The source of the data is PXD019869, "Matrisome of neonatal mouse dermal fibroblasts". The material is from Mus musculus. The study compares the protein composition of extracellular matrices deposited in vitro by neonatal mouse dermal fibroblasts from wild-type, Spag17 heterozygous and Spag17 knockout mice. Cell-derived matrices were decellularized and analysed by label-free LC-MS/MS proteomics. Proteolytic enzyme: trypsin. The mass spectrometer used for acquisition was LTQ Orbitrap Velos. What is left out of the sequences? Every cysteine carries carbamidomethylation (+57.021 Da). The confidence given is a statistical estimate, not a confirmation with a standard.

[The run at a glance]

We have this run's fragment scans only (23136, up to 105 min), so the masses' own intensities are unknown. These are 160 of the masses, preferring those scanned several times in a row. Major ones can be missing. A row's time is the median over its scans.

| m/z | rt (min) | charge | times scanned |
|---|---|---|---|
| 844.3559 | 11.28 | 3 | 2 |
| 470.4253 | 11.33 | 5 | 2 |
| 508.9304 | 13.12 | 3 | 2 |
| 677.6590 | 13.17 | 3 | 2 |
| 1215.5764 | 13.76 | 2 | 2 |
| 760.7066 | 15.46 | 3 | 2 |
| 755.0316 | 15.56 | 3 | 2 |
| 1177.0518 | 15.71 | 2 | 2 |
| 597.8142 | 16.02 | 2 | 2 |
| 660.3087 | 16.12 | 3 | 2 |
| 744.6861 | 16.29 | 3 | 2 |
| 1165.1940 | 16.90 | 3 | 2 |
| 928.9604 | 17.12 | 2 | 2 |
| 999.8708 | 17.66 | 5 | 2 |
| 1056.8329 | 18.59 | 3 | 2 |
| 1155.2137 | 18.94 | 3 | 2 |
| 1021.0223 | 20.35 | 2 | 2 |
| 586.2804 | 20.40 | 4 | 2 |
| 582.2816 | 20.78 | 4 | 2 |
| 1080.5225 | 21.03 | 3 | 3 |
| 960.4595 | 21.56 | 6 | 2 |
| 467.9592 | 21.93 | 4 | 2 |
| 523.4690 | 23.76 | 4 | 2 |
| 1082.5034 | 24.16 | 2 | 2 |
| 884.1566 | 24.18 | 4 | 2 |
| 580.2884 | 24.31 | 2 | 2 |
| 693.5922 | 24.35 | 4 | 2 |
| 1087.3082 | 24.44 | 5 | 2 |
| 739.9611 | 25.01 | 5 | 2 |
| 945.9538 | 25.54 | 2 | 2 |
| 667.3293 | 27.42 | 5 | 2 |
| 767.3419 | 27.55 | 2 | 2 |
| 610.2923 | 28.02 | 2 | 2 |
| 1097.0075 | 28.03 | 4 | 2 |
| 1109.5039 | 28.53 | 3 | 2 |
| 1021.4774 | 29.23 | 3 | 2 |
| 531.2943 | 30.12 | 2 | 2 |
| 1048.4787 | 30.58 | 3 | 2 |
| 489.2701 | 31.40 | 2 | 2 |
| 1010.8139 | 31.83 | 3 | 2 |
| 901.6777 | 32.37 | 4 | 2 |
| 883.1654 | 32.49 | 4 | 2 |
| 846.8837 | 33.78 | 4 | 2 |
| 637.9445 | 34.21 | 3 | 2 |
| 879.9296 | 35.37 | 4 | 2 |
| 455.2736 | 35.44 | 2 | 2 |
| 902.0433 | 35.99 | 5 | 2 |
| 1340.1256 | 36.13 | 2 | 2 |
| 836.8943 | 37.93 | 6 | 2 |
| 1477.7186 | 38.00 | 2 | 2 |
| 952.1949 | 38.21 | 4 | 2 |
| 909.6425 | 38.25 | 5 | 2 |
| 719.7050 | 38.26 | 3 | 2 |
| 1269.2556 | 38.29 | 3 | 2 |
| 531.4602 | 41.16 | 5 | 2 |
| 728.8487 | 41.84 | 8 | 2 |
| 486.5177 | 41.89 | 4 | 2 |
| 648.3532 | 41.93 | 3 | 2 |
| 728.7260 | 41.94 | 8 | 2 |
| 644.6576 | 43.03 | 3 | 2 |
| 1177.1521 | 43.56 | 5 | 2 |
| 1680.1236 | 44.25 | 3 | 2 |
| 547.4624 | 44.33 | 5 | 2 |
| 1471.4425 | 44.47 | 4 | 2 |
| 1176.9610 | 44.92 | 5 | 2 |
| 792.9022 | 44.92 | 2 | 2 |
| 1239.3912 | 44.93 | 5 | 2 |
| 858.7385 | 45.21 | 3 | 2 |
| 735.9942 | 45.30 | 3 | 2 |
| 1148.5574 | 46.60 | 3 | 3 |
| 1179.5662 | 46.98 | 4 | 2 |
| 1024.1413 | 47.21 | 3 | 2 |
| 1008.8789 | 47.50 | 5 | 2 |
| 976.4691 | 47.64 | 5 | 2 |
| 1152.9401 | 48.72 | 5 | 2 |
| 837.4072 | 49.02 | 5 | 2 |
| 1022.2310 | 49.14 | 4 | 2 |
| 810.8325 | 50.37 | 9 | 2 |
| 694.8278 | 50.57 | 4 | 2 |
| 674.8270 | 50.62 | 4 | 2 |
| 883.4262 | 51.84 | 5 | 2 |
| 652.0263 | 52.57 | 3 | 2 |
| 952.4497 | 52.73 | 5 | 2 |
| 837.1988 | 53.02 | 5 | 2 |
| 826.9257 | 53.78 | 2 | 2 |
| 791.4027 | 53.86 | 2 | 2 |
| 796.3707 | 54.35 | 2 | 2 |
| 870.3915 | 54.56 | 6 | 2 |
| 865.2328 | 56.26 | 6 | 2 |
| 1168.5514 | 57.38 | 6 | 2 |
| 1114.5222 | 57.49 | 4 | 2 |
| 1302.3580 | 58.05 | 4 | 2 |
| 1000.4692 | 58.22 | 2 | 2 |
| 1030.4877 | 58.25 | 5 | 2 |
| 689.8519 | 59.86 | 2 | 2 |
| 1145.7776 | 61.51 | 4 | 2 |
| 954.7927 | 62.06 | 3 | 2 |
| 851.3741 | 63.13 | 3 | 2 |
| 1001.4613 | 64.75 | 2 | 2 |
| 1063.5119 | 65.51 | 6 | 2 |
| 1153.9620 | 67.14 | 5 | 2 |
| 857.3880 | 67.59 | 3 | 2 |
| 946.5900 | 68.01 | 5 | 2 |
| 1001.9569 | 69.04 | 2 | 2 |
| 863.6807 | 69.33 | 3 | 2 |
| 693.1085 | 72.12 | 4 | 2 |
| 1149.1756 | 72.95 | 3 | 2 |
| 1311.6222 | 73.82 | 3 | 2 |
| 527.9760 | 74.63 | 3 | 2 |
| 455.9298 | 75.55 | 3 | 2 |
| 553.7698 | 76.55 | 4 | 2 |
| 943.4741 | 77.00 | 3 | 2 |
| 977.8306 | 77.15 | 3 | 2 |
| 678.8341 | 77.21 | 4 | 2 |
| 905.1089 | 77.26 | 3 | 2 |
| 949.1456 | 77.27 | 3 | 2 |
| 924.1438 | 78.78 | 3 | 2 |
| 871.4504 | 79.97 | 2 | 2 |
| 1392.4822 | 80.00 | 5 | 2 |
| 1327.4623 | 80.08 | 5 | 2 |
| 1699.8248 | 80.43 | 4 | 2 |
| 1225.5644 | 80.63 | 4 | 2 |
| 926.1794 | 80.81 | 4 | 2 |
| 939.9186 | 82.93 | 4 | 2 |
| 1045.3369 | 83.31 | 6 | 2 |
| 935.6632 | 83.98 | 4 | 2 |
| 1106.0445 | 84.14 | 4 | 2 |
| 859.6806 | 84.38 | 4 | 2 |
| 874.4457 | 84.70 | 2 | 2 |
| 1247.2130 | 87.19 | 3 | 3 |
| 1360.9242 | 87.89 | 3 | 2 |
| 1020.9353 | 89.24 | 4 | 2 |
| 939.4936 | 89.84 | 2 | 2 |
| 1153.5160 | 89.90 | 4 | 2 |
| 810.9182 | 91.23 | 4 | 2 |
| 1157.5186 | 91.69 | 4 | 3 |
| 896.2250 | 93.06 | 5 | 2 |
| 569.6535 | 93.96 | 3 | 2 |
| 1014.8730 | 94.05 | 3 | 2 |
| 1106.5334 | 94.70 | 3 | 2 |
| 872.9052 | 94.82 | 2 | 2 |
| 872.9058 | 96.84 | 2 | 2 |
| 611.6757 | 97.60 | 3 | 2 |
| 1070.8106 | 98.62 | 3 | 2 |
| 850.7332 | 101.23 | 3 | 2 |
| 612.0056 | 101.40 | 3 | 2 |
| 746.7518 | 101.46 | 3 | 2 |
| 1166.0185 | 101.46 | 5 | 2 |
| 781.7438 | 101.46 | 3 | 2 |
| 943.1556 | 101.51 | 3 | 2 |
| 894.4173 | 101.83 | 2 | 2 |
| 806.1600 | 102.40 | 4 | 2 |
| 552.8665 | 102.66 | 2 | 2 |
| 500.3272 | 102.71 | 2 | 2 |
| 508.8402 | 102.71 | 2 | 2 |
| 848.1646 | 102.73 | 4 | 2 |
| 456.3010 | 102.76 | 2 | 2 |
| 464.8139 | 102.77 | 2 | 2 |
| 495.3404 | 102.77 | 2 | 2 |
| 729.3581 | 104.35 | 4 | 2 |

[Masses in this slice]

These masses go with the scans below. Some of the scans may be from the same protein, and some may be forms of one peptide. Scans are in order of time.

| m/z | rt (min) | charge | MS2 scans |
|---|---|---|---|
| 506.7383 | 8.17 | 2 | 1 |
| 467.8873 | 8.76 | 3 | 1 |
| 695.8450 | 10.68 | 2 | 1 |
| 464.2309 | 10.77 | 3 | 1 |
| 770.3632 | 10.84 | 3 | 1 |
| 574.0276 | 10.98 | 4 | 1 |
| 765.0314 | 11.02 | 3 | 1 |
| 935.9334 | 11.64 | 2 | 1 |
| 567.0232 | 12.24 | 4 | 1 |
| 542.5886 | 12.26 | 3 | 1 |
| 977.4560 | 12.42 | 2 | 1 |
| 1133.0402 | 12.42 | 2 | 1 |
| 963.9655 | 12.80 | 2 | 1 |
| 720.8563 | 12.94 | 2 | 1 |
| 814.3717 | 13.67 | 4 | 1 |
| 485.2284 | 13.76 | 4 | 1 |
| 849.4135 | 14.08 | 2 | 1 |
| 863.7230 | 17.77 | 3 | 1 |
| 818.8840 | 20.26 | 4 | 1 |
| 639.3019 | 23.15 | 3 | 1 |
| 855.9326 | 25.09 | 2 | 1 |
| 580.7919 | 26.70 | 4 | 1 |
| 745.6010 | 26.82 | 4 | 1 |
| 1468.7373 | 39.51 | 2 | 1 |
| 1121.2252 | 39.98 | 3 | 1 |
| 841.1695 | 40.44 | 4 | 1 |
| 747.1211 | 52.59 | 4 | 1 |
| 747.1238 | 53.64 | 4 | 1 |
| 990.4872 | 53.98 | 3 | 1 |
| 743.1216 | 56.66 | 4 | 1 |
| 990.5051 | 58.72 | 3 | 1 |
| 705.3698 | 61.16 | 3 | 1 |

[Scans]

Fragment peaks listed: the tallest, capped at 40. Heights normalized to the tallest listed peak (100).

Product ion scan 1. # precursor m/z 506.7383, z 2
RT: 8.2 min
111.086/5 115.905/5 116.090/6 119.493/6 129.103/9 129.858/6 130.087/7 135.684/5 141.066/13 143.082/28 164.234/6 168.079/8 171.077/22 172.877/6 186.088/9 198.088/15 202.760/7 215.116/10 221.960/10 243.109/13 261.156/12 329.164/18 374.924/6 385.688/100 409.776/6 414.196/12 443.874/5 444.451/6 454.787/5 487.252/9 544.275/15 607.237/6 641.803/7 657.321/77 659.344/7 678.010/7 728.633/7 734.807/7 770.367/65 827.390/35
Proposed sequence: GGAGP[Oxidation]P[Oxidation]GPEGGK (confidence 90%)
From: Collagen alpha-1(III) chain (Col3a1, P08121)
Ions assigned: {"129.103": "y1-H2O", "130.087": "y1-NH3", "143.082": "internal-GP[Oxidation]-CO", "168.079": "b3-H2O", "171.077": "internal-GP[Oxidation]", "186.088": "b3", "215.116": "a4", "243.109": "b4", "261.156": "y3", "329.164": "y7++", "385.688": "y8++", "414.196": "y9++", "487.252": "y5", "544.275": "y6", "657.321": "y7", "770.367": "y8", "827.390": "y9"}

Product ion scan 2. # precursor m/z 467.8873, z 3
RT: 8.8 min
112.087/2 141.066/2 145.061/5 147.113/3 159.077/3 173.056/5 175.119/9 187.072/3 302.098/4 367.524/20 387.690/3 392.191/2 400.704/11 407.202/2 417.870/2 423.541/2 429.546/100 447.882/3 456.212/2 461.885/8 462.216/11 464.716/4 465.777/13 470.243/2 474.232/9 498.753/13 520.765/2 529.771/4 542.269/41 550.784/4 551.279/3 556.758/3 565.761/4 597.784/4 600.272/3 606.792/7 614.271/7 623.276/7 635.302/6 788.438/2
Proposed sequence: DGESGRP[Oxidation]GRP[Oxidation]GER (confidence 40%)
From: Collagen alpha-1(III) chain (Col3a1, P08121), if the peptide is right
Ions assigned: {"112.087": "imm. R-NH3", "145.061": "a2", "159.077": "internal-GE-CO", "173.056": "b2", "175.119": "y1", "187.072": "internal-GE", "302.098": "b3", "367.524": "y10+++", "392.191": "y7-NH3++", "400.704": "y7++", "429.546": "y12+++", "461.885": "precursor-H2O+++", "462.216": "precursor-NH3+++", "464.716": "b9++", "470.243": "y8-NH3++", "474.232": "y4", "498.753": "y9-NH3++", "542.269": "y10-NH3++", "550.784": "y10++", "606.792": "y11-NH3++", "614.271": "b12++", "635.302": "y12-NH3++"}

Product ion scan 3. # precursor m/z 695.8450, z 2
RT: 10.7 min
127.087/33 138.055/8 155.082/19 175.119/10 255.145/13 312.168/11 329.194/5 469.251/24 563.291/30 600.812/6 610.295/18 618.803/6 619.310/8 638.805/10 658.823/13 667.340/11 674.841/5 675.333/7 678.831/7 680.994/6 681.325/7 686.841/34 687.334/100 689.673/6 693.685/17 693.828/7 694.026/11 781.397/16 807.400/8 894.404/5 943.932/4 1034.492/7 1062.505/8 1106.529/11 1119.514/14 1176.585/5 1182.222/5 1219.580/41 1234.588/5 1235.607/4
Proposed sequence: GPP[Oxidation]GERGGP[Oxidation]GPAGPR (confidence 75%)
From: Collagen alpha-1(III) chain (Col3a1, P08121), if the peptide is right
Ions assigned: {"127.087": "a2", "155.082": "b2", "175.119": "y1", "255.145": "y2-NH3", "312.168": "y3-NH3", "329.194": "y3", "469.251": "y10++", "610.295": "b6", "618.803": "y13++", "619.310": "y13++ isotope", "658.823": "y14-NH3++", "686.841": "precursor-H2O++", "687.334": "precursor-NH3++", "781.397": "y9", "894.404": "b10", "1062.505": "b12", "1106.529": "y12-NH3", "1119.514": "b13", "1219.580": "y13-NH3"}

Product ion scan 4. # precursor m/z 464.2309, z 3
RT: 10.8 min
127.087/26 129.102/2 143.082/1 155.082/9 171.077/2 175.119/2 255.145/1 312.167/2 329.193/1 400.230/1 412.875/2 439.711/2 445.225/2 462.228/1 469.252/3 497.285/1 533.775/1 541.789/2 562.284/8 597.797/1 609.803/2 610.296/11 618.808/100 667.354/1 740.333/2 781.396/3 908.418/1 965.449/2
Proposed sequence: GPP[Oxidation]GERGGP[Oxidation]GPAGPR (confidence 75%)
From: Collagen alpha-1(III) chain (Col3a1, P08121), if the peptide is right
Ions assigned: {"127.087": "a2", "143.082": "internal-P[Oxidation]G-CO", "155.082": "b2", "171.077": "internal-P[Oxidation]G", "175.119": "y1", "255.145": "y2-NH3", "312.167": "y3-NH3", "329.193": "y3", "400.230": "y4", "412.875": "y13+++", "445.225": "y14+++", "469.252": "y10++", "497.285": "y5", "533.775": "y11++", "562.284": "y12++", "609.803": "y13-H2O++", "610.296": "b6", "618.808": "y13++", "667.354": "y7", "781.396": "y9"}

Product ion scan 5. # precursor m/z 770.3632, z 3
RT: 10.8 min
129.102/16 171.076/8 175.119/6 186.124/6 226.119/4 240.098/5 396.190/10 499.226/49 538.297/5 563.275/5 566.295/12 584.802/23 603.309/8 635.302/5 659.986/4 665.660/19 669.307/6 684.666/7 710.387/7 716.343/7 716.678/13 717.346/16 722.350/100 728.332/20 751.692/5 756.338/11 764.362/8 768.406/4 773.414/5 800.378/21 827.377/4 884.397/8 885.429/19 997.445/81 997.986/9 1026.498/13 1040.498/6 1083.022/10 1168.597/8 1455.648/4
Proposed sequence: GSP[Oxidation]GP[Oxidation]QGIKGESGKP[Oxidation]GASGHNGER (confidence 75%)
From: Collagen alpha-1(III) chain (Col3a1, P08121), if the peptide is right
Ions assigned: {"171.076": "internal-P[Oxidation]G", "175.119": "y1", "186.124": "internal-KG", "240.098": "b3-H2O", "499.226": "y10++", "563.275": "y11++", "635.302": "y13++", "669.307": "y6", "684.666": "y21+++", "722.350": "y22+++", "728.332": "y15++", "756.338": "y7", "764.362": "precursor-H2O+++", "827.377": "y8", "884.397": "y9", "997.445": "y10", "997.986": "y20++", "1026.498": "y21++", "1040.498": "b11", "1083.022": "y22++", "1455.648": "y15"}

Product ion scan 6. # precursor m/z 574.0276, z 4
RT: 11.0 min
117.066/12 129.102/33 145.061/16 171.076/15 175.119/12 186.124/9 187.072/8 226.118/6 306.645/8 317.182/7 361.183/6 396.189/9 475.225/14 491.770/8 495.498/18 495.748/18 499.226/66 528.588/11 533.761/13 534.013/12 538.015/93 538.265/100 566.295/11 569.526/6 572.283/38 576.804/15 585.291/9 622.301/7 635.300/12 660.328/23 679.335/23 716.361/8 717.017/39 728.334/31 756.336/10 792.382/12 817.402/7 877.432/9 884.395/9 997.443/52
Proposed sequence: GSP[Oxidation]GPQGIKGESGKP[Oxidation]GASGHNGER (confidence 70%)
From: Collagen alpha-1(III) chain (Col3a1, P08121), if the peptide is right
Ions assigned: {"117.066": "a2", "145.061": "b2", "171.076": "internal-P[Oxidation]G", "175.119": "y1", "186.124": "internal-KG", "187.072": "internal-GE", "226.118": "internal-PQ", "306.645": "y5++", "361.183": "y3", "396.189": "internal-P[Oxidation]GPQ", "475.225": "y4", "499.226": "y10++", "528.588": "y16+++", "538.015": "y22++++", "538.265": "y22++++ isotope", "566.295": "internal-P[Oxidation]GPQGI", "569.526": "precursor-H2O++++", "585.291": "y18+++", "635.300": "y13++", "660.328": "y20+++", "679.335": "y21+++", "717.017": "y22+++", "728.334": "y15++", "756.336": "y7", "792.382": "y16++", "877.432": "y18++", "884.395": "y9", "997.443": "y10"}

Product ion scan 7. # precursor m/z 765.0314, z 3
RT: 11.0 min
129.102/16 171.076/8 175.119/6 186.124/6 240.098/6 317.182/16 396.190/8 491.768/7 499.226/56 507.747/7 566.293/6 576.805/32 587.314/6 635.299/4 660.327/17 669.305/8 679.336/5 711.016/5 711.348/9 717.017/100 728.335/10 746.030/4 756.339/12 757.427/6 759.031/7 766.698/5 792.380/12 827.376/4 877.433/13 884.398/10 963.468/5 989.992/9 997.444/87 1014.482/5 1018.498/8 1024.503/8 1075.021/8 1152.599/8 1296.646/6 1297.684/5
Proposed sequence: GSP[Oxidation]GPQGIKGESGKP[Oxidation]GASGHNGER (confidence 90%)
From: Collagen alpha-1(III) chain (Col3a1, P08121)
Ions assigned: {"171.076": "internal-P[Oxidation]G", "175.119": "y1", "186.124": "internal-KG", "240.098": "b3-H2O", "396.190": "internal-P[Oxidation]GPQ", "499.226": "y10++", "566.293": "internal-P[Oxidation]GPQGI", "635.299": "y13++", "669.305": "y6", "679.336": "y21+++", "717.017": "y22+++", "728.335": "y15++", "746.030": "y23+++", "756.339": "y7", "759.031": "precursor-H2O+++", "792.380": "y16++", "827.376": "y8", "877.433": "y18++", "884.398": "y9", "989.992": "y20++", "997.444": "y10", "1018.498": "y21++", "1024.503": "b11", "1075.021": "y22++", "1296.646": "b14"}

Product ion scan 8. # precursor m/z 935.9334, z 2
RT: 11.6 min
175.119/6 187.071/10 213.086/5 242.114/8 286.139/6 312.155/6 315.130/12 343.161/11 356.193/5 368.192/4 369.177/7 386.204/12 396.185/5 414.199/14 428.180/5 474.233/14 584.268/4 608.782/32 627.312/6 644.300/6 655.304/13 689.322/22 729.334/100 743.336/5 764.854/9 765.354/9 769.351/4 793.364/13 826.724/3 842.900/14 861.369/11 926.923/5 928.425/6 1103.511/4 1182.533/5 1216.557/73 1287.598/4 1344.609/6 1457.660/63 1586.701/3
Proposed sequence: GEVGAP[Oxidation]GAP[Oxidation]GGKGDSGAP[Oxidation]GER (confidence 75%)
From: Collagen alpha-1(III) chain (Col3a1, P08121), if the peptide is right
Ions assigned: {"175.119": "y1", "187.071": "b2", "242.114": "internal-GAP[Oxidation]", "286.139": "b3", "343.161": "b4", "356.193": "internal-P[Oxidation]GGK", "386.204": "a5", "396.185": "b5-H2O", "414.199": "b5", "474.233": "y4", "584.268": "b7", "608.782": "y13++", "627.312": "a8", "644.300": "y14++", "655.304": "b8", "689.322": "y7", "729.334": "y16++", "764.854": "y17++", "765.354": "y17++ isotope", "793.364": "y18++", "842.900": "y19++", "861.369": "y9", "926.923": "precursor-H2O++", "1103.511": "y12", "1182.533": "b14", "1216.557": "y13", "1287.598": "y14", "1344.609": "y15", "1457.660": "y16"}

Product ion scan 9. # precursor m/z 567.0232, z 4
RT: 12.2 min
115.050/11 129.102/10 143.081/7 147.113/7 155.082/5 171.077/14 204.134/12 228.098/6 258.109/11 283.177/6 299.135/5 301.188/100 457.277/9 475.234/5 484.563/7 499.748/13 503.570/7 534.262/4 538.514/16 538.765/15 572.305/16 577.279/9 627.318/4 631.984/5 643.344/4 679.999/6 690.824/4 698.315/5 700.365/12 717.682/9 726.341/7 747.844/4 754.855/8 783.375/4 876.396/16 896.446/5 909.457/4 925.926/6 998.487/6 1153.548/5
Proposed sequence: GGP[Oxidation]GSP[Oxidation]GPKGEKGEP[Oxidation]GGAGADGVPGK (confidence 65%)
From: Collagen alpha-1(III) chain (Col3a1, P08121), if the peptide is right
Ions assigned: {"115.050": "b2", "129.102": "y1-H2O", "143.081": "internal-GP[Oxidation]-CO", "147.113": "y1", "155.082": "internal-GP", "171.077": "internal-GP[Oxidation]", "204.134": "y2", "228.098": "b3", "258.109": "internal-P[Oxidation]GS", "283.177": "y3-H2O", "299.135": "internal-P[Oxidation]GGA", "301.188": "y3", "457.277": "y5", "499.748": "y12++", "538.514": "y24++++", "538.765": "y24++++ isotope", "572.305": "y6", "631.984": "y21+++", "643.344": "y7", "679.999": "y23+++", "690.824": "b15++", "700.365": "y8", "717.682": "y24+++", "747.844": "b17++", "998.487": "y12"}

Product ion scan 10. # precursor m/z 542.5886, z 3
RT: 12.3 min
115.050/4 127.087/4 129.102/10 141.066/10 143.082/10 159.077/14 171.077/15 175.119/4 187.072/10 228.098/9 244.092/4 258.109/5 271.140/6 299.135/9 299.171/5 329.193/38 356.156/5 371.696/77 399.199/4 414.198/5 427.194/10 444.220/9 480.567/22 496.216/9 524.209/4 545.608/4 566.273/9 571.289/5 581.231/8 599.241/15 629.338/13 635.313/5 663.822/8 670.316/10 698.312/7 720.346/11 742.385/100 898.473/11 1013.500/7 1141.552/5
Proposed sequence: GEP[Oxidation]GGAGADGVP[Oxidation]GKDGPR (confidence 90%)
From: Collagen alpha-1(III) chain (Col3a1, P08121)
Ions assigned: {"115.050": "internal-GG", "143.082": "internal-P[Oxidation]G-CO", "159.077": "a2", "171.077": "internal-P[Oxidation]G", "175.119": "y1", "187.072": "b2", "228.098": "internal-P[Oxidation]GG", "244.092": "internal-GAD", "299.135": "internal-P[Oxidation]GGA", "299.171": "internal-P[Oxidation]GK", "329.193": "y3", "356.156": "internal-P[Oxidation]GGAG", "371.696": "y7++", "414.198": "internal-P[Oxidation]GKD", "427.194": "y4-NH3", "444.220": "y4", "480.567": "y16+++", "524.209": "b7-H2O", "629.338": "y6", "635.313": "y14++", "663.822": "y15++", "720.346": "y16++", "742.385": "y7", "898.473": "y9", "1013.500": "y10", "1141.552": "y12"}

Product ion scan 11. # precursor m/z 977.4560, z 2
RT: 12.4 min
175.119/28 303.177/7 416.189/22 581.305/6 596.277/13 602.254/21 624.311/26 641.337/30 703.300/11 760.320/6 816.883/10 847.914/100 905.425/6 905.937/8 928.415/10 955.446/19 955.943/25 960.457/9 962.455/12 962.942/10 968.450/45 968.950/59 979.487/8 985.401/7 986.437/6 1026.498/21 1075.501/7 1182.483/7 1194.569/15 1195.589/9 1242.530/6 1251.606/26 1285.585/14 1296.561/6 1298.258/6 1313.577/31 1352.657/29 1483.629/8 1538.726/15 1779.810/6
Proposed sequence: SGDRGETGPAGP[Oxidation]SGAP[Oxidation]GPAGAR (confidence 70%)
From: Collagen alpha-1(III) chain (Col3a1, P08121), if the peptide is right
Ions assigned: {"175.119": "y1", "303.177": "y3", "416.189": "b4", "602.254": "b6", "624.311": "y7-NH3", "641.337": "y7", "703.300": "b7", "760.320": "b8", "847.914": "y19++", "905.425": "y20++", "928.415": "b10", "968.450": "precursor-H2O++", "968.950": "precursor-NH3++", "1026.498": "y12", "1194.569": "y14", "1242.530": "b14", "1251.606": "y15", "1296.561": "b15-NH3", "1313.577": "b15", "1352.657": "y16", "1483.629": "b17", "1538.726": "y18", "1779.810": "b21"}

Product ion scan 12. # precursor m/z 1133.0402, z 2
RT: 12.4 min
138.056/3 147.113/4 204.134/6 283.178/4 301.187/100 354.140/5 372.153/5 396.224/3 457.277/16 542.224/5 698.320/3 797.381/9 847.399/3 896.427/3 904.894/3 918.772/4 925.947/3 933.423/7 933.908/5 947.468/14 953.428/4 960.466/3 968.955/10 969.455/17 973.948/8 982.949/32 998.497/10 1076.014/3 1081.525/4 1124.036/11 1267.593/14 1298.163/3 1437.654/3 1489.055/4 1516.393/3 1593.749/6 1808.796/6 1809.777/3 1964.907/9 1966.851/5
Proposed sequence: GGP[Oxidation]GSP[Oxidation]GPKGEKGEP[Oxidation]GGAGADGVPGK (confidence 70%)
From: Collagen alpha-1(III) chain (Col3a1, P08121), if the peptide is right
Ions assigned: {"147.113": "y1", "204.134": "y2", "283.178": "y3-H2O", "301.187": "y3", "354.140": "b5-H2O", "372.153": "b5", "396.224": "internal-P[Oxidation]GPK", "457.277": "y5", "542.224": "b7", "847.399": "b20++", "904.894": "b21++", "933.423": "b22++", "947.468": "y21++", "953.428": "b11", "973.948": "b23-H2O++", "982.949": "b23++", "998.497": "y12", "1076.014": "y24++", "1081.525": "b12", "1124.036": "precursor-H2O++", "1267.593": "b14", "1437.654": "b16", "1808.796": "b21", "1964.907": "b23"}

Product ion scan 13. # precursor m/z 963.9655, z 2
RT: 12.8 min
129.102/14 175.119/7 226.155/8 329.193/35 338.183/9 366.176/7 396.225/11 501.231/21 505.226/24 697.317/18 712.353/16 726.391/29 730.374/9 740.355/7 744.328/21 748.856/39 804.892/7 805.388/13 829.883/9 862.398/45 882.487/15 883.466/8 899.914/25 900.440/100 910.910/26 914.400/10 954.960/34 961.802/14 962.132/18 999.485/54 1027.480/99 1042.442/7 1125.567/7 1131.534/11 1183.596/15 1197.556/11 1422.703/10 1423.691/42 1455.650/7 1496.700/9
Proposed sequence: GERGEAGSP[Oxidation]GIP[Oxidation]GPKGEDGK (confidence 40%)
From: Collagen alpha-1(III) chain (Col3a1, P08121), if the peptide is right
Ions assigned: {"129.102": "y1-H2O", "226.155": "internal-PK", "396.225": "internal-P[Oxidation]GPK", "505.226": "y5", "712.353": "y7-H2O", "730.374": "y7", "740.355": "b16++", "744.328": "b8", "804.892": "b17++", "805.388": "b17++ isotope", "862.398": "b18++", "900.440": "y9", "914.400": "b10", "954.960": "precursor-H2O++", "999.485": "a11", "1027.480": "b11", "1183.596": "y12", "1197.556": "b13", "1422.703": "b15"}

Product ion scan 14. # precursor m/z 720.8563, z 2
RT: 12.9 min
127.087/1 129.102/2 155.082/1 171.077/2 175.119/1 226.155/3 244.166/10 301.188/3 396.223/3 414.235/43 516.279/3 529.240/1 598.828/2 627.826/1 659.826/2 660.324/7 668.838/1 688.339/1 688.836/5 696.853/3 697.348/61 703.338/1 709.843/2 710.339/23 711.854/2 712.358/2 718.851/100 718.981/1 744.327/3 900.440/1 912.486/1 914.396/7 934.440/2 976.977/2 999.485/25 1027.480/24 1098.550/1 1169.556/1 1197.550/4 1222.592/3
Proposed sequence: GERGEAGSP[Oxidation]GIP[Oxidation]GPK (confidence 75%)
From: Collagen alpha-1(III) chain (Col3a1, P08121), if the peptide is right
Ions assigned: {"129.102": "y1-H2O", "226.155": "y2-H2O", "244.166": "y2", "301.188": "y3", "396.223": "y4-H2O", "414.235": "y4", "529.240": "b5", "627.826": "y13++", "711.854": "precursor-H2O++", "712.358": "precursor-H2O++ isotope", "744.327": "b8", "912.486": "y10", "914.396": "b10", "999.485": "a11", "1027.480": "b11", "1098.550": "y12", "1169.556": "a13", "1197.550": "b13"}

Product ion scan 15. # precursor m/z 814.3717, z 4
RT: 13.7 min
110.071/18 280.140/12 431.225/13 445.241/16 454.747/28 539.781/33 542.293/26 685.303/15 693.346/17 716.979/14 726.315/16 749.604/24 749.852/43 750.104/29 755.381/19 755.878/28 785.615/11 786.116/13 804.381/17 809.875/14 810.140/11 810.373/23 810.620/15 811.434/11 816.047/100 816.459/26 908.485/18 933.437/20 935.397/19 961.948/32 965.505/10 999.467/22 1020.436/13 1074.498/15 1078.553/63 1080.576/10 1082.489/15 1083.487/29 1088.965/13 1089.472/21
Proposed sequence: DGSP[Oxidation]GGKGDRGENGSP[Oxidation]GAP[Oxidation]GAP[Oxidation]GHP[Oxidation]GPP[Oxidation]GPVGPSGK (confidence 25%)
From: Collagen alpha-1(III) chain (Col3a1, P08121), if the peptide is right
Ions assigned: {"110.071": "imm. H", "445.241": "y5", "454.747": "y10++", "539.781": "y12++", "693.346": "y15++", "726.315": "b24+++", "749.604": "y33++++", "749.852": "y33++++ isotope", "750.104": "y33++++ 2nd isotope", "785.615": "y35++++", "809.875": "precursor-H2O++++", "811.434": "y9", "908.485": "y10", "935.397": "b21++", "965.505": "y11", "1020.436": "b23++", "1078.553": "y12", "1088.965": "b24++", "1089.472": "b24++ isotope"}

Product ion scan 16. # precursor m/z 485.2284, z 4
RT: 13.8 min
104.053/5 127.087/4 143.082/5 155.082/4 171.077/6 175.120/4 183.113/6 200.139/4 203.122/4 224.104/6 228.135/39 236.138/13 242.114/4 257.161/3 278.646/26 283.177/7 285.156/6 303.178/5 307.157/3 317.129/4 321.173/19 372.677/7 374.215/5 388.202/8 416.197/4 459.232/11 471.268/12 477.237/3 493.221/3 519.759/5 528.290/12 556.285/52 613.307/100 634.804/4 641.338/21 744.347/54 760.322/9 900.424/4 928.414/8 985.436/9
Proposed sequence: SGDRGETGPAGPSGAP[Oxidation]GPAGAR (confidence 40%)
From: Collagen alpha-1(III) chain (Col3a1, P08121), if the peptide is right
Ions assigned: {"175.120": "y1", "224.104": "internal-GPS-H2O", "236.138": "y5++", "242.114": "internal-GPS", "303.178": "y3", "321.173": "y7++", "374.215": "y4", "471.268": "y5", "493.221": "b11++", "528.290": "y6", "641.338": "y7", "760.322": "b8", "900.424": "a10", "928.414": "b10", "985.436": "b11"}

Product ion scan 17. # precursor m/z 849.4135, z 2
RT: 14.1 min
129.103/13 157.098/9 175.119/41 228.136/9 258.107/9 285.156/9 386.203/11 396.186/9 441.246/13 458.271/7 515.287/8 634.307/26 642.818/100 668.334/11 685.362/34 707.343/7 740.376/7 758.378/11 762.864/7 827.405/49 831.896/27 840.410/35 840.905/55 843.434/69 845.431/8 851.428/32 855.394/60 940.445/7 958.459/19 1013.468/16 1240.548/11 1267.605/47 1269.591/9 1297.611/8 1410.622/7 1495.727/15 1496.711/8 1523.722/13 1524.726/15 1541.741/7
Proposed sequence: GVAGEP[Oxidation]GRDGTP[Oxidation]GGP[Oxidation]GIR (confidence 70%)
From: Collagen alpha-1(III) chain (Col3a1, P08121), if the peptide is right
Ions assigned: {"129.103": "a2", "157.098": "b2", "175.119": "y1", "228.136": "b3", "258.107": "internal-AGE", "285.156": "b4", "396.186": "b5-H2O", "441.246": "y4-NH3", "458.271": "y4", "515.287": "y5", "634.307": "y13-NH3++", "642.818": "y13++", "668.334": "y7-NH3", "685.362": "y7", "707.343": "y14++", "740.376": "b8", "762.864": "y16-NH3++", "827.405": "a9", "840.410": "precursor-H2O++", "840.905": "precursor-NH3++", "843.434": "y9", "855.394": "b9", "940.445": "y10-H2O", "958.459": "y10", "1013.468": "b11", "1240.548": "b14", "1267.605": "y13-NH3", "1410.622": "b16", "1523.722": "b17", "1524.726": "y16-NH3", "1541.741": "y16"}

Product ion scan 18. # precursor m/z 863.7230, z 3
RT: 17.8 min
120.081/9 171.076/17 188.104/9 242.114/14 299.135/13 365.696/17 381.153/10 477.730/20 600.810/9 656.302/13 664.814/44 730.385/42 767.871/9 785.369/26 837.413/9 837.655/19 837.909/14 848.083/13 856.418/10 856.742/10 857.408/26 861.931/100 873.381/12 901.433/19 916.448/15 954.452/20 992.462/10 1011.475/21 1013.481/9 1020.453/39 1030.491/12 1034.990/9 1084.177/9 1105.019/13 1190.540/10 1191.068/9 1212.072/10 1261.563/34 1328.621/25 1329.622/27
Proposed sequence: GEHGPP[Oxidation]GPAGFP[Oxidation]GAP[Oxidation]GQNGEP[Oxidation]GAKGER (confidence 35%)
From: Collagen alpha-1(III) chain (Col3a1, P08121), if the peptide is right
Ions assigned: {"120.081": "imm. F", "171.076": "internal-P[Oxidation]G", "242.114": "internal-P[Oxidation]GA", "299.135": "internal-P[Oxidation]GQ", "365.696": "y7++", "381.153": "b4", "656.302": "y13-NH3++", "664.814": "y13++", "730.385": "y7", "785.369": "y16++", "873.381": "b10", "916.448": "y9", "992.462": "a11", "1020.453": "b11", "1030.491": "y10", "1105.019": "y23++", "1261.563": "b14", "1328.621": "y13", "1329.622": "y13 isotope"}

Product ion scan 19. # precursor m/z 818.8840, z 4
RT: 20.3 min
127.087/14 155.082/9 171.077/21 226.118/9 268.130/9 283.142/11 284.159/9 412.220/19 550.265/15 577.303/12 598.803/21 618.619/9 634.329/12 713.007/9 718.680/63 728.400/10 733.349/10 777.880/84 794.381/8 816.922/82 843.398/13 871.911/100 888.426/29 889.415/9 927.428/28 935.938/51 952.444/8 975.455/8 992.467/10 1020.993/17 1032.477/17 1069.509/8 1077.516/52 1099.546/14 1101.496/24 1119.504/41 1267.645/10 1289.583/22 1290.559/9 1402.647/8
Proposed sequence: GPAGPP[Oxidation]GPP[Oxidation]GASGSP[Oxidation]GLQGMP[Oxidation]GERGGP[Oxidation]GSP[Oxidation]GPKGEK (confidence 35%)
From: Collagen alpha-1(III) chain (Col3a1, P08121), if the peptide is right
Ions assigned: {"127.087": "a2", "155.082": "b2", "171.077": "internal-P[Oxidation]G", "226.118": "b3", "268.130": "internal-GPP[Oxidation]", "283.142": "b4", "284.159": "internal-P[Oxidation]GL", "412.220": "internal-P[Oxidation]GLQ", "550.265": "b7", "718.680": "y22+++", "728.400": "y7", "777.880": "y16++", "843.398": "y17++", "871.911": "y18++", "888.426": "b11", "927.428": "y30+++", "935.938": "y19++", "975.455": "b12", "992.467": "y20++", "1020.993": "y21++", "1032.477": "b13", "1077.516": "y22++", "1099.546": "y12", "1101.496": "b14-H2O", "1119.504": "b14", "1289.583": "b16", "1402.647": "b17"}

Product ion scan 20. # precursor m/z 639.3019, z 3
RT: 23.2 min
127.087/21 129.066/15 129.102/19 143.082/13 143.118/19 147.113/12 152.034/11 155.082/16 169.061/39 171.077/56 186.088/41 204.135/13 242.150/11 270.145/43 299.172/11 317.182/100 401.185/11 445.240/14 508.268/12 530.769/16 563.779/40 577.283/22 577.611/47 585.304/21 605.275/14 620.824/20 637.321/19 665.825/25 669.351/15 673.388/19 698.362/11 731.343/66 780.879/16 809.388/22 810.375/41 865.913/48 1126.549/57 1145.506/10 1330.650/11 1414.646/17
Proposed sequence: GQP[Oxidation]GVMGFP[Oxidation]GPKGNDGAP[Oxidation]GK (confidence 70%)
From: Collagen alpha-1(III) chain (Col3a1, P08121), if the peptide is right
Ions assigned: {"127.087": "internal-GP-CO", "129.066": "internal-GA", "129.102": "y1-H2O", "143.082": "internal-P[Oxidation]G-CO", "147.113": "y1", "155.082": "internal-GP", "169.061": "b2-NH3", "171.077": "internal-P[Oxidation]G", "186.088": "b2", "204.135": "y2", "270.145": "internal-P[Oxidation]GV", "299.172": "y3-H2O", "317.182": "y3", "401.185": "internal-P[Oxidation]GVM", "445.240": "y5", "563.779": "y12++", "577.611": "y18+++", "605.275": "internal-P[Oxidation]GVMGF", "665.825": "y14++", "780.879": "y16++", "809.388": "y17++", "865.913": "y18++", "1126.549": "y12", "1330.650": "y14"}

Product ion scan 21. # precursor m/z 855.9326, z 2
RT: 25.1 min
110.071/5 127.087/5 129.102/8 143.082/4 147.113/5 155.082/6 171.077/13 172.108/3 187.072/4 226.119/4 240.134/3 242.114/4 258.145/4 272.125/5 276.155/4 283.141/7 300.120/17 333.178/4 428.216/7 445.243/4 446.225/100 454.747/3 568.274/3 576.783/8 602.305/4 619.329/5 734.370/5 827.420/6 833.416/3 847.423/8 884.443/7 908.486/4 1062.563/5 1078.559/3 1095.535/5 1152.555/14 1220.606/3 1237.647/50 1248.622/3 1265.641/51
Proposed sequence: GPSGFRGPAGPNGIP[Oxidation]GEK (confidence 90%)
From: Collagen alpha-1(III) chain (Col3a1, P08121)
Ions assigned: {"127.087": "a2", "129.102": "y1-H2O", "143.082": "internal-P[Oxidation]G-CO", "147.113": "y1", "155.082": "b2", "171.077": "internal-P[Oxidation]G", "187.072": "internal-GE", "226.119": "internal-GPA", "242.114": "b3", "258.145": "y2-H2O", "276.155": "y2", "283.141": "internal-GPAG", "300.120": "internal-P[Oxidation]GE", "333.178": "y3", "428.216": "y4-H2O", "446.225": "y4", "568.274": "b13-NH3++", "576.783": "b13++", "602.305": "b6", "827.420": "b9", "847.423": "precursor-NH3++", "884.443": "b10", "1095.535": "b12", "1152.555": "b13", "1237.647": "a14", "1248.622": "b14-NH3", "1265.641": "b14"}

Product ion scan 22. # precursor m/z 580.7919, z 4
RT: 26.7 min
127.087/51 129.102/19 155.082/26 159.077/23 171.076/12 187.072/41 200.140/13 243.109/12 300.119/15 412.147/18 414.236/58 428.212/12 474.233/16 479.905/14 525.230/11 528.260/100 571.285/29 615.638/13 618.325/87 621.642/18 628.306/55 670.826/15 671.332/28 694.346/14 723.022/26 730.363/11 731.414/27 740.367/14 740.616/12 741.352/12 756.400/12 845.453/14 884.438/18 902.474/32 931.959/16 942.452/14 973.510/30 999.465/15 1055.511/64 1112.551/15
Proposed sequence: GPSGFRGPAGPNGIP[Oxidation]GEKGPP[Oxidation]GER (confidence 40%)
From: Collagen alpha-1(III) chain (Col3a1, P08121), if the peptide is right
Ions assigned: {"127.087": "a2", "155.082": "b2", "300.119": "internal-P[Oxidation]GE", "428.212": "internal-P[Oxidation]GEK", "474.233": "y4", "528.260": "y10++", "571.285": "y5", "628.306": "y6", "756.400": "y7", "884.438": "b10", "1055.511": "y10"}

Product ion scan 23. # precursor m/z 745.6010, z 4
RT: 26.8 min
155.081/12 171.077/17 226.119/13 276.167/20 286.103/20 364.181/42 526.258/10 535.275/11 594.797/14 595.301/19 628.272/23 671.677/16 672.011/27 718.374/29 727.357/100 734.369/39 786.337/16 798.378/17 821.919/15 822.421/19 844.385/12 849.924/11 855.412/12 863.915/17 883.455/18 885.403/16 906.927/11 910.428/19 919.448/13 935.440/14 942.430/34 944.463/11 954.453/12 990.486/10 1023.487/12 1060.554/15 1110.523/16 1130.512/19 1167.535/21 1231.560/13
Proposed sequence: NGEKGETGAP[Oxidation]GLKGENGLP[Oxidation]GDNGAP[Oxidation]GPMGPR (confidence 25%)
From: Collagen alpha-1(III) chain (Col3a1, P08121), if the peptide is right
Ions assigned: {"286.103": "internal-P[Oxidation]GD", "364.181": "y7++", "727.357": "y7", "798.378": "y8", "844.385": "b9", "855.412": "y9", "1110.523": "b12-NH3"}

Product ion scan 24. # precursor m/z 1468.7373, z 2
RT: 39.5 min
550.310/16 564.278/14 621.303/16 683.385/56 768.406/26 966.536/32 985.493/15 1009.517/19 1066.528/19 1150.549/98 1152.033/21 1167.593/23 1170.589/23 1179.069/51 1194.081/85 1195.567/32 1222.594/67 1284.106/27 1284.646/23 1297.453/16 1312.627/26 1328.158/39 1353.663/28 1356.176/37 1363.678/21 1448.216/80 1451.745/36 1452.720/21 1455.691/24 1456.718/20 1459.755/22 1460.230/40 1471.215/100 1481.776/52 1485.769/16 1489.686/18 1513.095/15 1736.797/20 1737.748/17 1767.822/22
Proposed sequence: GPAGPIGPP[Oxidation]GPAGQP[Oxidation]GDKGEGGSP[Oxidation]GLP[Oxidation]GIAGPR (confidence 30%)
From: Collagen alpha-1(III) chain (Col3a1, P08121), if the peptide is right
Ions assigned: {"683.385": "y7", "966.536": "y10", "985.493": "b12", "1167.593": "y13", "1170.589": "b14", "1194.081": "y26++", "1222.594": "y27++", "1353.663": "y15", "1356.176": "y30++", "1455.691": "b17", "1460.230": "precursor-NH3++", "1481.776": "y16"}

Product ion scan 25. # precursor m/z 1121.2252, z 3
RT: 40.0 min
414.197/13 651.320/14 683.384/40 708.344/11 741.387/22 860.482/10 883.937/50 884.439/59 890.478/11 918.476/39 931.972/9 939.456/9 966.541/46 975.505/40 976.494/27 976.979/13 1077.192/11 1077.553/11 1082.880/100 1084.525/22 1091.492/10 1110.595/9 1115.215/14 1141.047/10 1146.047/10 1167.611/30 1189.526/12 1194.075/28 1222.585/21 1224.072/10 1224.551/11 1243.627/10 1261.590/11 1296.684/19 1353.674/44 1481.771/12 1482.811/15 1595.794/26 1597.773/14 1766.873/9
Proposed sequence: DGPRGPAGPIGPP[Oxidation]GPAGQP[Oxidation]GDKGEGGSP[Oxidation]GLP[Oxidation]GIAGPR (confidence 35%)
From: Collagen alpha-1(III) chain (Col3a1, P08121), if the peptide is right
Ions assigned: {"414.197": "internal-P[Oxidation]GDK", "651.320": "b7", "683.384": "y7", "708.344": "b8", "741.387": "y16++", "883.937": "y19++", "884.439": "y19++ isotope", "918.476": "b10", "939.456": "y20-NH3++", "966.541": "y10", "975.505": "b11", "976.494": "y21++", "1082.880": "y36+++", "1110.595": "y12", "1115.215": "precursor-H2O+++", "1146.047": "b26-H2O++", "1167.611": "y13", "1194.075": "y26++", "1222.585": "y27++", "1353.674": "y15", "1481.771": "y16", "1595.794": "b18", "1766.873": "y19"}

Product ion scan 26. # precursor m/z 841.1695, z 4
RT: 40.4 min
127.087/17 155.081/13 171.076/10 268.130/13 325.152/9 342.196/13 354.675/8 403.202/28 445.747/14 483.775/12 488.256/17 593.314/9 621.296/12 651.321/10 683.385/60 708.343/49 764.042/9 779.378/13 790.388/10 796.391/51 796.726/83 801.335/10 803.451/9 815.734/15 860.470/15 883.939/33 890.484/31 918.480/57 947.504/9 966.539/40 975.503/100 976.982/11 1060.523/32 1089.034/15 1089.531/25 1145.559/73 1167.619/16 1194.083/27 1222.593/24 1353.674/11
Proposed sequence: DGPRGPAGPIGPP[Oxidation]GPAGQP[Oxidation]GDKGEGGSP[Oxidation]GLP[Oxidation]GIAGPR (confidence 35%)
From: Collagen alpha-1(III) chain (Col3a1, P08121), if the peptide is right
Ions assigned: {"127.087": "internal-GP-CO", "155.081": "internal-GP", "171.076": "internal-P[Oxidation]G", "268.130": "internal-GPP[Oxidation]", "325.152": "internal-GPP[Oxidation]G", "342.196": "y7++", "354.675": "b8++", "403.202": "b9++", "483.775": "y10++", "488.256": "b11++", "651.321": "b7", "683.385": "y7", "708.343": "b8", "764.042": "y25+++", "790.388": "y17-NH3++", "796.391": "y26+++", "796.726": "y26+++ isotope", "883.939": "y19++", "890.484": "a10", "918.480": "b10", "947.504": "a11", "966.539": "y10", "975.503": "b11", "1060.523": "y23++", "1089.034": "y24++", "1089.531": "y24++ isotope", "1145.559": "y25++", "1167.619": "y13", "1194.083": "y26++", "1222.593": "y27++", "1353.674": "y15"}

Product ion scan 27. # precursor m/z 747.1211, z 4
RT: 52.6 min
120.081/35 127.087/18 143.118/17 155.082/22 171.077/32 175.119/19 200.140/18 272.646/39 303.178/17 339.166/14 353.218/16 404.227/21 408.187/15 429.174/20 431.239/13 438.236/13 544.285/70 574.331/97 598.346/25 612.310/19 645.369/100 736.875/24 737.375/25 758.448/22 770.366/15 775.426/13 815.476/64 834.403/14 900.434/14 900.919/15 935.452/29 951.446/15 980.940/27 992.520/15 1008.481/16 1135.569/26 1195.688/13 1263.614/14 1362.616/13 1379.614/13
Proposed sequence: GDAGQP[Oxidation]GEKGPP[Oxidation]GAQGPP[Oxidation]GSP[Oxidation]GPLGIAGLTGAR (confidence 30%)
From: Collagen alpha-1(III) chain (Col3a1, P08121), if the peptide is right
Ions assigned: {"127.087": "internal-GP-CO", "155.082": "internal-GP", "171.077": "internal-P[Oxidation]G", "175.119": "y1", "303.178": "y3", "339.166": "internal-PP[Oxidation]GA", "404.227": "y4", "429.174": "b5", "438.236": "internal-P[Oxidation]GPLG", "574.331": "y6", "598.346": "y13++", "645.369": "y7", "758.448": "y8", "775.426": "y17++", "815.476": "y9", "980.940": "b22++", "1195.688": "y13", "1379.614": "b15"}

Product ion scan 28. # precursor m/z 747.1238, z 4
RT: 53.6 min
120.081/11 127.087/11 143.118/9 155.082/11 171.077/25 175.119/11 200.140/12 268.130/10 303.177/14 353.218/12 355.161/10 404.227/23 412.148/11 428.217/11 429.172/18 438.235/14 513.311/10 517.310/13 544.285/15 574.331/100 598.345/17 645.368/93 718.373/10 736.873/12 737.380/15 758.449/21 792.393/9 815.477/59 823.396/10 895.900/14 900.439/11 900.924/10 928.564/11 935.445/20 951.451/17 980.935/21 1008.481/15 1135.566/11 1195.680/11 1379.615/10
Proposed sequence: GDAGQP[Oxidation]GEKGPP[Oxidation]GAQGPP[Oxidation]GSP[Oxidation]GPLGIAGLTGAR (confidence 30%)
From: Collagen alpha-1(III) chain (Col3a1, P08121), if the peptide is right
Ions assigned: {"127.087": "internal-GP-CO", "155.082": "internal-GP", "171.077": "internal-P[Oxidation]G", "175.119": "y1", "268.130": "internal-GPP[Oxidation]", "303.177": "y3", "355.161": "internal-PP[Oxidation]GS", "404.227": "y4", "412.148": "b5-NH3", "428.217": "internal-P[Oxidation]GEK", "429.172": "b5", "438.235": "internal-P[Oxidation]GPLG", "513.311": "y11++", "517.310": "y5", "574.331": "y6", "598.345": "y13++", "645.368": "y7", "718.373": "y16-NH3++", "758.449": "y8", "815.477": "y9", "895.900": "b20++", "928.564": "y10", "980.935": "b22++", "1195.680": "y13", "1379.615": "b15"}

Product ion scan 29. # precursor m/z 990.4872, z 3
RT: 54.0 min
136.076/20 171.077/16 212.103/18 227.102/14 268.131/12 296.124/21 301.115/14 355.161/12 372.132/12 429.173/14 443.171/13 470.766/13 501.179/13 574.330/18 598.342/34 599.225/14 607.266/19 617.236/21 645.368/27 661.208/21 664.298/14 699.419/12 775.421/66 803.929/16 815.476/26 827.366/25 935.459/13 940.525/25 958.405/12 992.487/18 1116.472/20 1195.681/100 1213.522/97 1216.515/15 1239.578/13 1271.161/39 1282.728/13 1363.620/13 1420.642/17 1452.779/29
Proposed sequence: GDAGQP[Oxidation]GEKGPPGAQGPP[Oxidation]GSP[Oxidation]GPLGIAGLTGAR (confidence 20%) / GDAGQPGEKGPP[Oxidation]GAQGPP[Oxidation]GSP[Oxidation]GPLGIAGLTGAR (confidence 15%)
From: Collagen alpha-1(III) chain (Col3a1, P08121), if the peptide is right
Ions assigned, assuming the first: {"171.077": "internal-P[Oxidation]G", "268.131": "internal-GPP[Oxidation]", "301.115": "b4", "355.161": "internal-PP[Oxidation]GS", "429.173": "b5", "574.330": "y6", "598.342": "y13++", "645.368": "y7", "775.421": "y17++", "803.929": "y18++", "815.476": "y9", "1195.681": "y13", "1271.161": "y28++", "1363.620": "b15", "1420.642": "b16", "1452.779": "y16"}

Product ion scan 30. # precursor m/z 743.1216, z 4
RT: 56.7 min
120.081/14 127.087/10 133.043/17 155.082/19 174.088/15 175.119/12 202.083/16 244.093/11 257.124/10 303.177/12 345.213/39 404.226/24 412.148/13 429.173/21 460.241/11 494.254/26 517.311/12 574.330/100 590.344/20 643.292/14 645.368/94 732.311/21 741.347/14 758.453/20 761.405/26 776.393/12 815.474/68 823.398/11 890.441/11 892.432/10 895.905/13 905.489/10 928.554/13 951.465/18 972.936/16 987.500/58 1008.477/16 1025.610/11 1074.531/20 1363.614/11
Proposed sequence: GDAGQP[Oxidation]GEKGPP[Oxidation]GAQGPP[Oxidation]GSPGPLGIAGLTGAR (confidence 20%) / GDAGQP[Oxidation]GEKGPPGAQGP[Oxidation]P[Oxidation]GSPGPLGIAGLTGAR (confidence 5%)
From: Collagen alpha-1(III) chain (Col3a1, P08121), if the peptide is right
Ions assigned, assuming the first: {"127.087": "internal-GP-CO", "155.082": "internal-GP", "175.119": "y1", "244.093": "b3", "257.124": "internal-AGQ", "303.177": "y3", "404.226": "y4", "412.148": "b5-NH3", "429.173": "b5", "517.311": "y5", "574.330": "y6", "590.344": "y13++", "645.368": "y7", "758.453": "y8", "815.474": "y9", "895.905": "b20++", "928.554": "y10", "972.936": "b22++", "1025.610": "y11"}

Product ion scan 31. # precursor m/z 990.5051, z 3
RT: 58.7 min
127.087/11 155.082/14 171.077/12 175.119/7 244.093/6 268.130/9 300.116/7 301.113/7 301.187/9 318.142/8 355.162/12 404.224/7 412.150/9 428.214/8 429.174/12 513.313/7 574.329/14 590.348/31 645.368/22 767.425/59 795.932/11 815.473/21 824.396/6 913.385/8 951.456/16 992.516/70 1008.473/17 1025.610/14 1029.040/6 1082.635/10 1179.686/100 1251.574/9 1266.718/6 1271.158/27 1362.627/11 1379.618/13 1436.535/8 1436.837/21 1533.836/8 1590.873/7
Proposed sequence: GDAGQP[Oxidation]GEKGPP[Oxidation]GAQGPP[Oxidation]GSPGPLGIAGLTGAR (confidence 30%)
From: Collagen alpha-1(III) chain (Col3a1, P08121), if the peptide is right
Ions assigned: {"127.087": "internal-GP-CO", "155.082": "internal-GP", "171.077": "internal-P[Oxidation]G", "175.119": "y1", "244.093": "b3", "268.130": "internal-GPP[Oxidation]", "300.116": "internal-P[Oxidation]GE", "301.113": "b4", "355.162": "internal-PP[Oxidation]GS", "404.224": "y4", "412.150": "b5-NH3", "428.214": "internal-P[Oxidation]GEK", "429.174": "b5", "513.313": "y11++", "574.329": "y6", "590.348": "y13++", "645.368": "y7", "767.425": "y17++", "795.932": "y18++", "815.473": "y9", "1025.610": "y11", "1029.040": "y23++", "1082.635": "y12", "1179.686": "y13", "1251.574": "b14", "1266.718": "y14", "1271.158": "y28++", "1379.618": "b15", "1533.836": "y17", "1590.873": "y18"}

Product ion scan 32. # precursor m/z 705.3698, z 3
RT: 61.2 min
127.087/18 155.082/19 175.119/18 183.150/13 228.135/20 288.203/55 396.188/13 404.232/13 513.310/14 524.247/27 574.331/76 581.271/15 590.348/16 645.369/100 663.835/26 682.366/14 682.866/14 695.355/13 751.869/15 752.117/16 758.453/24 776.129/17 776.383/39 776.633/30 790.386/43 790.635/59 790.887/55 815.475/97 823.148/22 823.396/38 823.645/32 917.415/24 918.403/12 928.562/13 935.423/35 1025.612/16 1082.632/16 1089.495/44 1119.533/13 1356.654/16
Proposed sequence: GPP[Oxidation]GAQGPP[Oxidation]GSPGPLGIAGLTGAR (confidence 65%)
From: Collagen alpha-1(III) chain (Col3a1, P08121), if the peptide is right
Ions assigned: {"127.087": "a2", "155.082": "b2", "175.119": "y1", "396.188": "b5", "513.310": "y11++", "524.247": "b6", "574.331": "y6", "581.271": "b7", "590.348": "y13++", "645.369": "y7", "758.453": "y8", "815.475": "y9", "917.415": "b11-H2O", "918.403": "b11-NH3", "928.562": "y10", "935.423": "b11", "1025.612": "y11", "1082.632": "y12", "1089.495": "b13", "1356.654": "b16"}

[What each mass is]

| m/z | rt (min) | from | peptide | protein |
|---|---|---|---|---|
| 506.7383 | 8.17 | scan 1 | GGAGP[Oxidation]P[Oxidation]GPEGGK | Col3a1 |
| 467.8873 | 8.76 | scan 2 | DGESGRP[Oxidation]GRP[Oxidation]GER (only a guess) | Col3a1, if the peptide is right |
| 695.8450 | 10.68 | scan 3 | GPP[Oxidation]GERGGP[Oxidation]GPAGPR (uncertain) | Col3a1, if the peptide is right |
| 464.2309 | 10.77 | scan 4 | GPP[Oxidation]GERGGP[Oxidation]GPAGPR (uncertain) | Col3a1, if the peptide is right |
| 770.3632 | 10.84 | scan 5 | GSP[Oxidation]GP[Oxidation]QGIKGESGKP[Oxidation]GASGHNGER (uncertain) | Col3a1, if the peptide is right |
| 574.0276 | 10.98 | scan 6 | GSP[Oxidation]GPQGIKGESGKP[Oxidation]GASGHNGER (uncertain) | Col3a1, if the peptide is right |
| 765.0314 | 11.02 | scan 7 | GSP[Oxidation]GPQGIKGESGKP[Oxidation]GASGHNGER | Col3a1 |
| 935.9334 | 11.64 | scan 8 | GEVGAP[Oxidation]GAP[Oxidation]GGKGDSGAP[Oxidation]GER (uncertain) | Col3a1, if the peptide is right |
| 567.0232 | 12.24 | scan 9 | GGP[Oxidation]GSP[Oxidation]GPKGEKGEP[Oxidation]GGAGADGVPGK (uncertain) | Col3a1, if the peptide is right |
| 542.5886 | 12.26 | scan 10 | GEP[Oxidation]GGAGADGVP[Oxidation]GKDGPR | Col3a1 |
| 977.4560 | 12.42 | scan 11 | SGDRGETGPAGP[Oxidation]SGAP[Oxidation]GPAGAR (uncertain) | Col3a1, if the peptide is right |
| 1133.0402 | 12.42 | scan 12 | GGP[Oxidation]GSP[Oxidation]GPKGEKGEP[Oxidation]GGAGADGVPGK (uncertain) | Col3a1, if the peptide is right |
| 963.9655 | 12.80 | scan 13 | GERGEAGSP[Oxidation]GIP[Oxidation]GPKGEDGK (only a guess) | Col3a1, if the peptide is right |
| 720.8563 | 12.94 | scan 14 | GERGEAGSP[Oxidation]GIP[Oxidation]GPK (uncertain) | Col3a1, if the peptide is right |
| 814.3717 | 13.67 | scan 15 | DGSP[Oxidation]GGKGDRGENGSP[Oxidation]GAP[Oxidation]GAP[Oxidation]GHP[Oxidation]GPP[Oxidation]GPVGPSGK (only a guess) | Col3a1, if the peptide is right |
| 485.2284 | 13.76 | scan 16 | SGDRGETGPAGPSGAP[Oxidation]GPAGAR (only a guess) | Col3a1, if the peptide is right |
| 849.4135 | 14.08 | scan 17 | GVAGEP[Oxidation]GRDGTP[Oxidation]GGP[Oxidation]GIR (uncertain) | Col3a1, if the peptide is right |
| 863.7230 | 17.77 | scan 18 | GEHGPP[Oxidation]GPAGFP[Oxidation]GAP[Oxidation]GQNGEP[Oxidation]GAKGER (only a guess) | Col3a1, if the peptide is right |
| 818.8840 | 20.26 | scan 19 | GPAGPP[Oxidation]GPP[Oxidation]GASGSP[Oxidation]GLQGMP[Oxidation]GERGGP[Oxidation]GSP[Oxidation]GPKGEK (only a guess) | Col3a1, if the peptide is right |
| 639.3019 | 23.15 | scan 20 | GQP[Oxidation]GVMGFP[Oxidation]GPKGNDGAP[Oxidation]GK (uncertain) | Col3a1, if the peptide is right |
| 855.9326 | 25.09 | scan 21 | GPSGFRGPAGPNGIP[Oxidation]GEK | Col3a1 |
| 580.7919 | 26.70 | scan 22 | GPSGFRGPAGPNGIP[Oxidation]GEKGPP[Oxidation]GER (only a guess) | Col3a1, if the peptide is right |
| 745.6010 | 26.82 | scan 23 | NGEKGETGAP[Oxidation]GLKGENGLP[Oxidation]GDNGAP[Oxidation]GPMGPR (only a guess) | Col3a1, if the peptide is right |
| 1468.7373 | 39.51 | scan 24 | GPAGPIGPP[Oxidation]GPAGQP[Oxidation]GDKGEGGSP[Oxidation]GLP[Oxidation]GIAGPR (only a guess) | Col3a1, if the peptide is right |
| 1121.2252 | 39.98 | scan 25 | DGPRGPAGPIGPP[Oxidation]GPAGQP[Oxidation]GDKGEGGSP[Oxidation]GLP[Oxidation]GIAGPR (only a guess) | Col3a1, if the peptide is right |
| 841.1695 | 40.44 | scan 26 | DGPRGPAGPIGPP[Oxidation]GPAGQP[Oxidation]GDKGEGGSP[Oxidation]GLP[Oxidation]GIAGPR (only a guess) | Col3a1, if the peptide is right |
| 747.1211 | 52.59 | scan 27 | GDAGQP[Oxidation]GEKGPP[Oxidation]GAQGPP[Oxidation]GSP[Oxidation]GPLGIAGLTGAR (only a guess) | Col3a1, if the peptide is right |
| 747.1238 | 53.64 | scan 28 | GDAGQP[Oxidation]GEKGPP[Oxidation]GAQGPP[Oxidation]GSP[Oxidation]GPLGIAGLTGAR (only a guess) | Col3a1, if the peptide is right |
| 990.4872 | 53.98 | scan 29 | GDAGQP[Oxidation]GEKGPPGAQGPP[Oxidation]GSP[Oxidation]GPLGIAGLTGAR (only a guess) | Col3a1, if the peptide is right |
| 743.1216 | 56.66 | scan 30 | GDAGQP[Oxidation]GEKGPP[Oxidation]GAQGPP[Oxidation]GSPGPLGIAGLTGAR (only a guess) | Col3a1, if the peptide is right |
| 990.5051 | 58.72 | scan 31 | GDAGQP[Oxidation]GEKGPP[Oxidation]GAQGPP[Oxidation]GSPGPLGIAGLTGAR (only a guess) | Col3a1, if the peptide is right |
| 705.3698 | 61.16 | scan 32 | GPP[Oxidation]GAQGPP[Oxidation]GSPGPLGIAGLTGAR (uncertain) | Col3a1, if the peptide is right |

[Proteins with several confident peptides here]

- Scans 1, 7, 10 and 21: 4 peptides of Collagen alpha-1(III) chain (Col3a1, P08121). These scans cover residues 485-502, 695-706, 743-760 and 968-991 of its 1464 residues. Scans 2, 3, 4, 5, 6, 8, 9, 11, 12, 13, 14, 15, 16, 17, 18, 19, 20, 22, 23, 24, 25, 26, 27, 28, 29, 30, 31 and 32 may belong here too.